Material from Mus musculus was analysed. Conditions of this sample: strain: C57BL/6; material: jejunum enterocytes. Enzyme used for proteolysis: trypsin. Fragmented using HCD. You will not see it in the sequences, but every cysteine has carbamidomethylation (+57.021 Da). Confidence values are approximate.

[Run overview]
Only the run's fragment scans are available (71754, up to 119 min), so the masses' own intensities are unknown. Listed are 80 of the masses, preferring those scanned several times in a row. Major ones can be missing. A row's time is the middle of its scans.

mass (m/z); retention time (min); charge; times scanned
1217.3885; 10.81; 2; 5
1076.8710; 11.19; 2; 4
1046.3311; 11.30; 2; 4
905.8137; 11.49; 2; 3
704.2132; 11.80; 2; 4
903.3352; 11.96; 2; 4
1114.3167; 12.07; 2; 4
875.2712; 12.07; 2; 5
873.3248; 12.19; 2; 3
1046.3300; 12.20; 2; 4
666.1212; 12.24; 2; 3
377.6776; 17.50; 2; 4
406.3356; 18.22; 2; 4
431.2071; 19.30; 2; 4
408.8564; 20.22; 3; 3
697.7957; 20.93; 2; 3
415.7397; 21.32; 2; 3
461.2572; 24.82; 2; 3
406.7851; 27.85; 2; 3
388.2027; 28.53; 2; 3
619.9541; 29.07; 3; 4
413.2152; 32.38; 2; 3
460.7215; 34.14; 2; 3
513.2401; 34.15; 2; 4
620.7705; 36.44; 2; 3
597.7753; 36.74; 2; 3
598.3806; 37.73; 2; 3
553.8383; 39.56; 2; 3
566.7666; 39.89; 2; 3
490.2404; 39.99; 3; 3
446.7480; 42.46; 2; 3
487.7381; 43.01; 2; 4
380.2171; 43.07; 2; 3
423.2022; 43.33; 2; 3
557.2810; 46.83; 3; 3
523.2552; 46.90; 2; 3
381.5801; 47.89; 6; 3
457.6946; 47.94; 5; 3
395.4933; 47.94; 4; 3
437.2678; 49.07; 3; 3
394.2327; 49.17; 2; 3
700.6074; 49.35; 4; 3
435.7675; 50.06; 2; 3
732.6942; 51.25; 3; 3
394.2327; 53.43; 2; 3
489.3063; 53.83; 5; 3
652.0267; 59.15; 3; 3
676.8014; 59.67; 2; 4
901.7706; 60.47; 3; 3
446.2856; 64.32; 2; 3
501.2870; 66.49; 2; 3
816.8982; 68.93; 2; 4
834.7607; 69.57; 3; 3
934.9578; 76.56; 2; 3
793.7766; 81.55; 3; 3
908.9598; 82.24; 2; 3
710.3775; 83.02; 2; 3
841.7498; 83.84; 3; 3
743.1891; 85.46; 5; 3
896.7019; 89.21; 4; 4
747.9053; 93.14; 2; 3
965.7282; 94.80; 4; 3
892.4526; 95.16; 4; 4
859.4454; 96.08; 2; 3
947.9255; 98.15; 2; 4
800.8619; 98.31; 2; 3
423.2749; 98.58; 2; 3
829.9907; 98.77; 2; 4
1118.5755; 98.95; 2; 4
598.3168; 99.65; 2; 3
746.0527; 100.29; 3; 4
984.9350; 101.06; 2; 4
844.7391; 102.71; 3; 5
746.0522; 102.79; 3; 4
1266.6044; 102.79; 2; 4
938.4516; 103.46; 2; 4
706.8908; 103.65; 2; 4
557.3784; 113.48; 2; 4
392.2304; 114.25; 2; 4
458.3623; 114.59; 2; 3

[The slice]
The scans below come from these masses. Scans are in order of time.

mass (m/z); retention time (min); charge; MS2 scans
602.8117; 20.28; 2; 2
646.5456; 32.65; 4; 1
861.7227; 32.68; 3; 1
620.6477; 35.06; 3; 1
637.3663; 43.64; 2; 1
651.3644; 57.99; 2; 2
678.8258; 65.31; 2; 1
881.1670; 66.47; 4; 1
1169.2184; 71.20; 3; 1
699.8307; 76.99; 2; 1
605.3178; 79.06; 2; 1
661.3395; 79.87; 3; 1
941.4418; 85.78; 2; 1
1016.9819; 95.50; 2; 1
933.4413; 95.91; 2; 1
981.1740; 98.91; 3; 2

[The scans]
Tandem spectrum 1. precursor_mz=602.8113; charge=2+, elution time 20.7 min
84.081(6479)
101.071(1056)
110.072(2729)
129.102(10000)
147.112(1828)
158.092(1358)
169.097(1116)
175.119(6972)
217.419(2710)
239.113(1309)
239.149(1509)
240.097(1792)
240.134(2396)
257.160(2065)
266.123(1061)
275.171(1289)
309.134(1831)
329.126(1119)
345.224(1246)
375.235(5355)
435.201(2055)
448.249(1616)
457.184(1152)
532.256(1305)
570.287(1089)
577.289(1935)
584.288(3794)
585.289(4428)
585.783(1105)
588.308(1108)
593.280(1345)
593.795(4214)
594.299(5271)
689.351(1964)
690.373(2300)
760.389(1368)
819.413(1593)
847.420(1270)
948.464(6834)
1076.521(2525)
Labelled peaks:
ion	m/z
y1 +R	175.119
y4 +TAT	448.249
y5 +E	577.289
y6 +L	690.373
y7 +E	819.413
y8 +E	948.464
y9 +Q	1076.521
b2 +KQ	257.160
y1-NH3	158.092
b2-H2O	239.149
b2-NH3	240.134
parent-NH3^2	594.299
immonium K-NH3	84.081
immonium Q	101.071
Possible identities:
1) KQEELETATR	secure

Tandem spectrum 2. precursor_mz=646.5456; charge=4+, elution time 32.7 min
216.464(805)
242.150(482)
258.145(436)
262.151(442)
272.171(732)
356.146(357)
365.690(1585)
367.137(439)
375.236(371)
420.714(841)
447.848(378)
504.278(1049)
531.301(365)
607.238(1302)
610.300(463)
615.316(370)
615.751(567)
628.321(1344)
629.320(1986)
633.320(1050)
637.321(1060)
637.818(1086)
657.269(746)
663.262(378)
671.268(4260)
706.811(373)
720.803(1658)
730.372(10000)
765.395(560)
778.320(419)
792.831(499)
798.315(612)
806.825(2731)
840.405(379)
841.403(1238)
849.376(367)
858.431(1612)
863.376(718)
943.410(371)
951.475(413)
Labelled peaks:
ion	m/z
y2 +SR	262.151
y3 +I	375.236
y4 +E	504.278
y5 +E	633.320
y6 +P	730.372
y6^2	365.690
y7 +Q	858.431
b3 +DNH	367.137
b12^2	607.238
b13^2 +Q	671.268
b13^3	447.848
b14^2 +V	720.803
b15^2 +N[Deamidated]	778.320
b16^2 +G	806.825
b17^2 +I	863.376
y5-H2O	615.316
y7-NH3	841.403
y7-H2O^2	420.714
b16-NH3^2	798.315
int IQ	242.150
int PEE	356.146
Possible identities:
1) DNHHQGSHGDGAQVN[Deamidated]GIQPEEISR	secure

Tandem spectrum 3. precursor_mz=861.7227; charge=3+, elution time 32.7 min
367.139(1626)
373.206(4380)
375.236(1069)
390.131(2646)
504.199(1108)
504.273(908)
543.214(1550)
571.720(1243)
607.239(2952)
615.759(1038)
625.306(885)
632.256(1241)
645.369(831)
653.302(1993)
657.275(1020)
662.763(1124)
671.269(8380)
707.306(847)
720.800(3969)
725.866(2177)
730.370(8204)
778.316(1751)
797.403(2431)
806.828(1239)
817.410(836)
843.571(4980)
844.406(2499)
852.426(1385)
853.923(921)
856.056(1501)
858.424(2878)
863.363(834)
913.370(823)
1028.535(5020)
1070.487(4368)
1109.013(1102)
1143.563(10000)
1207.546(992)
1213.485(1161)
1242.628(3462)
Same neutral mass as scan 2, in a different charge state and at about the same time. Shared peaks include that scan's b14^2, b15^2, b16^2, b17^2, y3, y4, y6 and y7.
Labelled peaks:
ion	m/z
y3 +ISR	375.236
y4 +E	504.273
y6 +PE	730.370
y7 +Q	858.424
y9 +GI	1028.535
y10 +N[Deamidated]	1143.563
y11 +V	1242.628
y21^2	1109.013
b3 +DNH	367.139
b4 +H	504.199
b5 +Q	632.256
b8 +GSH	913.370
b10^2 +GD	543.214
b11^2 +G	571.720
b12 +A	1213.485
b12^2	607.239
b13^2 +Q	671.269
b14^2 +V	720.800
b15^2 +N[Deamidated]	778.316
b16^2 +G	806.828
b17^2 +I	863.363
b13-NH3^2	662.763
parent-NH3^3	856.056
Possible identities:
1) DNHHQGSHGDGAQVN[Deamidated]GIQPEEISR	secure

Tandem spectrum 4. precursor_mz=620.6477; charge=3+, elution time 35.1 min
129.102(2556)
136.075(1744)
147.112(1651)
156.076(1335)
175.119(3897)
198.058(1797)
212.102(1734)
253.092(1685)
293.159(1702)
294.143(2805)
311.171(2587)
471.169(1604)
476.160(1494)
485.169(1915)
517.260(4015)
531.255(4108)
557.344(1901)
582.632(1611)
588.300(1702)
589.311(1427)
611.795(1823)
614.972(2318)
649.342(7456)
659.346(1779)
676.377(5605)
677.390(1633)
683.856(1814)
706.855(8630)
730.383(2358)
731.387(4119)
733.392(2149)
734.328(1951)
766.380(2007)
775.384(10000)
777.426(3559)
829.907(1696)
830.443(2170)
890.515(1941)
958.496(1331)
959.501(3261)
Labelled peaks:
ion	m/z
y1 +R	175.119
y11^2	649.342
y12^2 +N[Deamidated]	706.855
y13^2 +H	775.384
y13^3	517.260
y15^3 +PV	582.632
b2 +NP	212.102
b3 +V	311.171
y13-H2O^2	766.380
b3-H2O	293.159
b3-NH3	294.143
parent-NH3^3	614.972
Possible identities:
1) NPVHN[Deamidated]GHALLMQDTRR	probable

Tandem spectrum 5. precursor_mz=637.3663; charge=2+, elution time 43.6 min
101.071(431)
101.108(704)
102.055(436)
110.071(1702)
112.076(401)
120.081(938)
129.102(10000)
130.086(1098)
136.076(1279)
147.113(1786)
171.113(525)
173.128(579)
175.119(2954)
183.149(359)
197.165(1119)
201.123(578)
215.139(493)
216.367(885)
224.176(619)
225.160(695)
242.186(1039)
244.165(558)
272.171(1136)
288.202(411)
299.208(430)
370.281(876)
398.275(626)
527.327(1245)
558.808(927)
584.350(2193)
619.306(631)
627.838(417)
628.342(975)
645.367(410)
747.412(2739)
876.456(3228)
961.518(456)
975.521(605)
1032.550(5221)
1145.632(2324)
Labelled peaks:
ion	m/z
y1 +R	175.119
y2 +I	288.202
y6	584.350
y8 +EY	876.456
y9 +V	975.521
y10 +G	1032.550
y11 +L	1145.632
b2 +KL	242.186
b3 +G	299.208
b4 +V	398.275
b7 +EYG	747.412
b2-H2O	224.176
b2-NH3	225.160
a1	101.108
a4	370.281
int LG	171.113
immonium E	102.055
immonium Y	136.076
Possible identities:
1) KLGVEYGPAAIR	secure

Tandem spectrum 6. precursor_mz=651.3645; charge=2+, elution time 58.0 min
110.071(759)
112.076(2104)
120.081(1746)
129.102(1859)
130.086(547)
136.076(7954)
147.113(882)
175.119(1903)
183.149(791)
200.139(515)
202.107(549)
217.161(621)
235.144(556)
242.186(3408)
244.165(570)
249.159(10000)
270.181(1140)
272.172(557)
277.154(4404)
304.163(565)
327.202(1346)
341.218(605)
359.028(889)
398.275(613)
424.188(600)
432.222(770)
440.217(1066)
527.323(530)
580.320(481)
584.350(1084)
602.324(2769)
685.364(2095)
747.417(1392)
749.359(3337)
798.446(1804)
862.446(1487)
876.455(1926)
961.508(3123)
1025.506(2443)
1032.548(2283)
Compared with scan 5, the neutral mass is about 28.00 Da heavier. Recurring here: that scan's y1, y6, y8 and y10. Moved by the same mass: that scan's b2 to 270.181, b3 to 327.202.
Labelled peaks:
ion	m/z
y1 +R	175.119
y5	527.323
y6 +G	584.350
y7 +Y	747.417
y8 +E	876.455
y10 +GV	1032.548
b2 +K[Formyl]L	270.181
b3 +G	327.202
a1	129.102
a2	242.186
immonium Y	136.076
Possible identities:
1) K[Formyl]LGVEYGPAAIR	favoured
2) [Formyl]-KLGVEYGPAAIR	outside chance
Same sequence; the site is what is uncertain.

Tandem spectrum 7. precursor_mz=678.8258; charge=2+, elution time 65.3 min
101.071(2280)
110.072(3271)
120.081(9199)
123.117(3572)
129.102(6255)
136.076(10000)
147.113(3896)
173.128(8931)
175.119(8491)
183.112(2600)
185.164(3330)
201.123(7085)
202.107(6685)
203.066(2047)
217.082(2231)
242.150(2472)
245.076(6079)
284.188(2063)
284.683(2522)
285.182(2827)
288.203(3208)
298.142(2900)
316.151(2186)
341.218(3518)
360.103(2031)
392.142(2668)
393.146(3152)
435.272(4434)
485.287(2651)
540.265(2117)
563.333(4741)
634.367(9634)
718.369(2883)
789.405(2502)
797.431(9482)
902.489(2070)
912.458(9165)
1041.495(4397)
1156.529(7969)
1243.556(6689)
Labelled peaks:
ion	m/z
y1 +R	175.119
y2 +I	288.203
y3 +F	435.272
y4 +Q	563.333
y5 +A	634.367
y6 +Y	797.431
y7 +D	912.458
y8 +E	1041.495
y9 +D	1156.529
y10 +S	1243.556
b2 +LS	201.123
b3 +D	316.151
b2-H2O	183.112
b3-H2O	298.142
a2	173.128
int SD	203.066
int DE-CO	217.082
int DE	245.076
int DED	360.103
immonium Q	101.071
immonium F	120.081
immonium Y	136.076
Possible identities:
1) LSDEDYAQFIR	secure

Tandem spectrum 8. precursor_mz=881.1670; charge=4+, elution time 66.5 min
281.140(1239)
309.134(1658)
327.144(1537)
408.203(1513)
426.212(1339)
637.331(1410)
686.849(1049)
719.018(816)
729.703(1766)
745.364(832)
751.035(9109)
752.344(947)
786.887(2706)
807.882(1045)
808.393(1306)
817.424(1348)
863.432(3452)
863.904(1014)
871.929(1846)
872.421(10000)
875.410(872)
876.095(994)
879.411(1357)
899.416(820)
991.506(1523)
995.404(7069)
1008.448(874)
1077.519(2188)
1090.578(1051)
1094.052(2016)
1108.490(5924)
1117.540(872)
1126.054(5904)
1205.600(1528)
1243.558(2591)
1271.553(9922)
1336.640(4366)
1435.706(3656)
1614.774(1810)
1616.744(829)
Labelled peaks:
ion	m/z
y7	879.411
y8 +E	1008.448
y14	1614.774
y14^2	807.882
y15^2 +Q	871.929
y20^2	1077.519
y21^2 +P	1126.054
y21^3	751.035
b8	995.404
b9 +I	1108.490
b10 +Y	1271.553
y21-CH4SO^2	1094.052
y21-NH3^2	1117.540
a10	1243.558
Possible identities:
1) RSESYQEDIYPPTAAAQPSLTAHEWLSGM[Oxidation]NR	probable

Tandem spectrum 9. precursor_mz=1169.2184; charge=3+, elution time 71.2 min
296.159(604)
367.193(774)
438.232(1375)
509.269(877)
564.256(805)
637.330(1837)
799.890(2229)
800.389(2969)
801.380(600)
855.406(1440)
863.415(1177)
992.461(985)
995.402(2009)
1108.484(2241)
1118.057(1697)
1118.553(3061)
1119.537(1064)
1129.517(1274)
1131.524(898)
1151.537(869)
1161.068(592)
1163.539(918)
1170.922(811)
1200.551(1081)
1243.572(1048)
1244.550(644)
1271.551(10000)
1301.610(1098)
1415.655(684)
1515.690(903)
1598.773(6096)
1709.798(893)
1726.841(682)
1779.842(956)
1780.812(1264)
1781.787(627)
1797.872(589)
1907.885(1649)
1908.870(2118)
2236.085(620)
Against scan 8, the neutral mass is about 16.01 Da lighter. The peaks in common include that scan's b8, b9 and b10. Moved by the same mass, divided by the ion's charge: that scan's y7 to 863.415, y8 to 992.461, y14 to 1598.773, y14^2 to 799.890, y21^2 to 1118.057.
Labelled peaks:
ion	m/z
y5	564.256
y7 +WL	863.415
y8 +E	992.461
y9 +H	1129.517
y10 +A	1200.551
y11 +T	1301.610
y14 +PSL	1598.773
y14^2	799.890
y15 +Q	1726.841
y16 +A	1797.872
y21^2	1118.057
b8	995.402
b9 +I	1108.484
b10 +Y	1271.551
b16	1779.842
b17 +Q	1907.885
y15-NH3	1709.798
y15-NH3^2	855.406
y16-NH3	1780.812
parent-NH3^3	1163.539
int PPT	296.159
int PPTAA	438.232
int PPTAAA	509.269
y14^2 13C	800.389
y21^2 13C	1118.553
Possible identities:
1) RSESYQEDIYPPTAAAQPSLTAHEWLSGMNR	probable

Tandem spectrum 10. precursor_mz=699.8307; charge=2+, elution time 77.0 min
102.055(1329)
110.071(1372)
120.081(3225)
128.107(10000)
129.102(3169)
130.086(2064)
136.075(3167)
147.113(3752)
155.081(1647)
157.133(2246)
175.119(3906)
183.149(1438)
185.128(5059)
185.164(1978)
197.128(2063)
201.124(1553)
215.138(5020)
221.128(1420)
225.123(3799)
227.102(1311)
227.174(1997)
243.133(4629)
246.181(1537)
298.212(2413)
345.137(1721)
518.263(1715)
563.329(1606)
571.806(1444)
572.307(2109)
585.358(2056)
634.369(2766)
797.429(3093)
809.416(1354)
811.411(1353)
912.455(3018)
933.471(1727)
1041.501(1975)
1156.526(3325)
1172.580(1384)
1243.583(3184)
Relative to scan 7, the neutral mass is about 42.01 Da heavier. Recurring here: scan 7's y1, y4, y5, y6, y7, y8 and y9. Moved by the same mass: that scan's b2 to 243.133.
Labelled peaks:
ion	m/z
y1 +R	175.119
y4 +QFI	563.329
y5 +A	634.369
y6 +Y	797.429
y7 +D	912.455
y8 +E	1041.501
y9 +D	1156.526
b2 +[Acetyl]-LS	243.133
b2-H2O	225.123
a1	128.107
a2	215.138
immonium E	102.055
immonium F	120.081
immonium Y	136.075
Possible identities:
1) [Acetyl]-LSDEDYAQFIR	favoured

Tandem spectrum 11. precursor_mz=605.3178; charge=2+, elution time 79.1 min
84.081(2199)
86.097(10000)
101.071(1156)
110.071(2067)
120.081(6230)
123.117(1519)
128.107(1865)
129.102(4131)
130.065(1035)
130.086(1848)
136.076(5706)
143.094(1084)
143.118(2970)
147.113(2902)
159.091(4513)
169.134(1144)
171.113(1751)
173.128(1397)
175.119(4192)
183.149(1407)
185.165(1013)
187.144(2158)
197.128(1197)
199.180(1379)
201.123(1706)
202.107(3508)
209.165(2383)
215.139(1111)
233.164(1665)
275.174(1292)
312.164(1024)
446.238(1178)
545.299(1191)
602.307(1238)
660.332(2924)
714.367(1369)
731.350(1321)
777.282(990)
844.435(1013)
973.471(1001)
Labelled peaks:
ion	m/z
y1 +R	175.119
y5	602.307
y6 +E	731.350
y7 +L	844.435
y8 +E	973.471
y3-NH3	312.164
a2	209.165
immonium L/I	86.097
Possible identities:
1) [Delta:H(2)C(2)]-PLELELCPGR	favoured

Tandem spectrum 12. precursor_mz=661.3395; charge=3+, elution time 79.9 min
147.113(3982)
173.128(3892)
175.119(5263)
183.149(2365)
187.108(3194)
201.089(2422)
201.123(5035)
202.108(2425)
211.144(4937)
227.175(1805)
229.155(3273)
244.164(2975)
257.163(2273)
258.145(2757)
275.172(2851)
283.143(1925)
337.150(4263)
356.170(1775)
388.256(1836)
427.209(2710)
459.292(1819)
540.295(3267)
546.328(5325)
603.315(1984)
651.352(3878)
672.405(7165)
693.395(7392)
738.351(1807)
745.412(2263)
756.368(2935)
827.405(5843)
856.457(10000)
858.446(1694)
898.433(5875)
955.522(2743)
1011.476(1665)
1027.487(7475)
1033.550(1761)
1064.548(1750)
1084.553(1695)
Labelled peaks:
ion	m/z
y1 +K	147.113
y2 +Q	275.172
y3 +I	388.256
y4 +A	459.292
y5 +S	546.328
y6 +F	693.395
y7 +Y	856.457
y8 +V	955.522
y9 +E	1084.553
b3 +AFH	356.170
b4 +A	427.209
b5 +L	540.295
b7 +SE	756.368
b8 +A	827.405
b9 +A	898.433
b10 +E	1027.487
y2-H2O	257.163
y2-NH3	258.145
b7-H2O	738.351
int LS-CO	173.128
int EA	201.089
int LS	201.123
Possible identities:
1) AFHALSEAAEVYFSAIQK	secure

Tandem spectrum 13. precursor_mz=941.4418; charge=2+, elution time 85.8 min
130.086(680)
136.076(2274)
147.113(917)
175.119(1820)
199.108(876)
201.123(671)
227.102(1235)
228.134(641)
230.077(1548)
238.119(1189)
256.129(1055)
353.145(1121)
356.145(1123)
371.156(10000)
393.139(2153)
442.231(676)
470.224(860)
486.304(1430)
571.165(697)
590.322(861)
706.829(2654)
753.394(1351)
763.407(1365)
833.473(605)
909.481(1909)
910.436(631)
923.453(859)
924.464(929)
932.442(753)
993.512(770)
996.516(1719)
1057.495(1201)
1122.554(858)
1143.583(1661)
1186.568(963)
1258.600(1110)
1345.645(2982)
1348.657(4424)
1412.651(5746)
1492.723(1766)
Labelled peaks:
ion	m/z
y1 +R	175.119
y4 +PLT	486.304
y6 +YN	763.407
y7 +M[Oxidation]	910.436
y11	1412.651
y11^2	706.829
b2 +[Acetyl]-VN	256.129
b3 +D	371.156
b4 +V	470.224
y8-CH4SO	993.512
y9-CH4SO	1122.554
y11-CH4SO	1348.657
b2-H2O	238.119
b3-H2O	353.145
a2	228.134
a4	442.231
int PE-CO	199.108
int PE	227.102
int ND	230.077
int PEE	356.145
immonium Y	136.076
Possible identities:
1) [Acetyl]-VNDVPEEFM[Oxidation]YNPLTR	probable

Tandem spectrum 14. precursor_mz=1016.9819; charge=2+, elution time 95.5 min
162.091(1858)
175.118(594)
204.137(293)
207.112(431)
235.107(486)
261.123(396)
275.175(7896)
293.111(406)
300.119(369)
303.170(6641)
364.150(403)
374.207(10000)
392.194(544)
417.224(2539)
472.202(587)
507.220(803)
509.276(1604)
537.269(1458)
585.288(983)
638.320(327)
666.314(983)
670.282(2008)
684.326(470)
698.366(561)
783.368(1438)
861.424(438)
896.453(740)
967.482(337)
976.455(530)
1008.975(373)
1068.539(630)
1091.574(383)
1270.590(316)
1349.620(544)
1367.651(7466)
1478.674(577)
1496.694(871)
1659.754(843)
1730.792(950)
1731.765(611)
Labelled peaks:
ion	m/z
y3 +NMK	392.194
y4 +D	507.220
y5 +Y	670.282
y6 +L	783.368
y7 +L	896.453
y8 +A	967.482
y9 +T	1068.539
y11 +SD	1270.590
y12 +P	1367.651
y12^2	684.326
y13 +E	1496.694
y14 +Y	1659.754
y15 +A	1730.792
b2 +[Delta:H(2)C(2)]-LY	303.170
b3 +A	374.207
b4 +Y	537.269
b5 +E	666.314
y2-NH3	261.123
y13-H2O	1478.674
a2	275.175
a4	509.276
a5	638.320
int YA-CO	207.112
int YA	235.107
int YE	293.111
int PSD	300.119
int AYE	364.150
int PSDTA	472.202
int PSDTAL	585.288
Possible identities:
1) [Delta:H(2)C(2)]-LYAYEPSDTALLYDNMK	probable

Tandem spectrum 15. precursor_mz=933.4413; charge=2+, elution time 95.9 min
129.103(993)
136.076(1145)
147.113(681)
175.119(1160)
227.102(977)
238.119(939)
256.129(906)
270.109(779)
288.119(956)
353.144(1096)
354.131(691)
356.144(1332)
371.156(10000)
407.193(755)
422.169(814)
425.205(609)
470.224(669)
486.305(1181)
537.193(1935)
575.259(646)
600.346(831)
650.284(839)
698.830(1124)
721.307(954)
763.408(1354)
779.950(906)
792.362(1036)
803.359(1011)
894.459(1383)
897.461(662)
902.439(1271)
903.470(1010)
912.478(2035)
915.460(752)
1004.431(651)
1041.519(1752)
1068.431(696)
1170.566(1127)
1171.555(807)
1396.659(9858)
Against scan 13, the neutral mass is about 16.00 Da lighter. Shared peaks include scan 13's b2, b3, b4, y1, y4 and y6. Moved by the same mass, divided by the ion's charge: that scan's y11 to 1396.659, y11^2 to 698.830.
Labelled peaks:
ion	m/z
y1 +R	175.119
y4 +PLT	486.305
y5 +N	600.346
y6 +Y	763.408
y7 +M	894.459
y8 +F	1041.519
y9 +E	1170.566
y11 +PE	1396.659
y11^2	698.830
b2 +[Acetyl]-VN	256.129
b3 +D	371.156
b4 +V	470.224
b2-H2O	238.119
b3-H2O	353.144
b3-NH3	354.131
int PE	227.102
int PEE	356.144
immonium Y	136.076
Possible identities:
1) [Acetyl]-VNDVPEEFMYNPLTR	probable

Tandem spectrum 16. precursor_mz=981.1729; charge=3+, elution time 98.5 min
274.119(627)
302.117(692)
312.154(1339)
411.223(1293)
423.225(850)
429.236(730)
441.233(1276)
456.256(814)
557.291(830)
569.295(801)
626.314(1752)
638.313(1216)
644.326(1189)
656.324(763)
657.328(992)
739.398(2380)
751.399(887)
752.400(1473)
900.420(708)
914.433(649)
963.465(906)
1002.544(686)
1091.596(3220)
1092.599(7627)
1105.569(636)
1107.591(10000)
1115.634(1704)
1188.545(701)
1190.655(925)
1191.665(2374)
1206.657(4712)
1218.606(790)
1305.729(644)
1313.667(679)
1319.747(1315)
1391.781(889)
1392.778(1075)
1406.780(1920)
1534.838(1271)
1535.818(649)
Labelled peaks:
ion	m/z
y4	456.256
y10	1188.545
y11^2 +V	644.326
b8	1002.544
b9 +I	1115.634
y5-H2O	569.295
Possible identities:
1) RVPFM[Oxidation]ELIIPGITNGVEMLNNMPSPR	uncertain
2) VEISPEQLSAASTEAERLAELTGRPMR	outside chance
The evidence is split between these peptides.

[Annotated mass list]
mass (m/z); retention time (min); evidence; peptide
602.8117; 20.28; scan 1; KQEELETATR
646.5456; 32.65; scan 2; DNHHQGSHGDGAQVN[Deamidated]GIQPEEISR
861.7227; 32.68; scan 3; DNHHQGSHGDGAQVN[Deamidated]GIQPEEISR
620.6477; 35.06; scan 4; NPVHN[Deamidated]GHALLMQDTRR
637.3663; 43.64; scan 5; KLGVEYGPAAIR
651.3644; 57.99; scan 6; K[Formyl]LGVEYGPAAIR (uncertain)
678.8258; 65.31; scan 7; LSDEDYAQFIR
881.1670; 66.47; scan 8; RSESYQEDIYPPTAAAQPSLTAHEWLSGM[Oxidation]NR
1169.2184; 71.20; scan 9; RSESYQEDIYPPTAAAQPSLTAHEWLSGMNR
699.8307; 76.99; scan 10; [Acetyl]-LSDEDYAQFIR (uncertain)
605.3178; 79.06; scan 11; [Delta:H(2)C(2)]-PLELELCPGR (uncertain)
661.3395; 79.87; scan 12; AFHALSEAAEVYFSAIQK
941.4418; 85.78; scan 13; [Acetyl]-VNDVPEEFM[Oxidation]YNPLTR
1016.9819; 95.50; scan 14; [Delta:H(2)C(2)]-LYAYEPSDTALLYDNMK
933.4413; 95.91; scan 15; [Acetyl]-VNDVPEEFMYNPLTR
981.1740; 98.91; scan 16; RVPFM[Oxidation]ELIIPGITNGVEMLNNMPSPR (uncertain)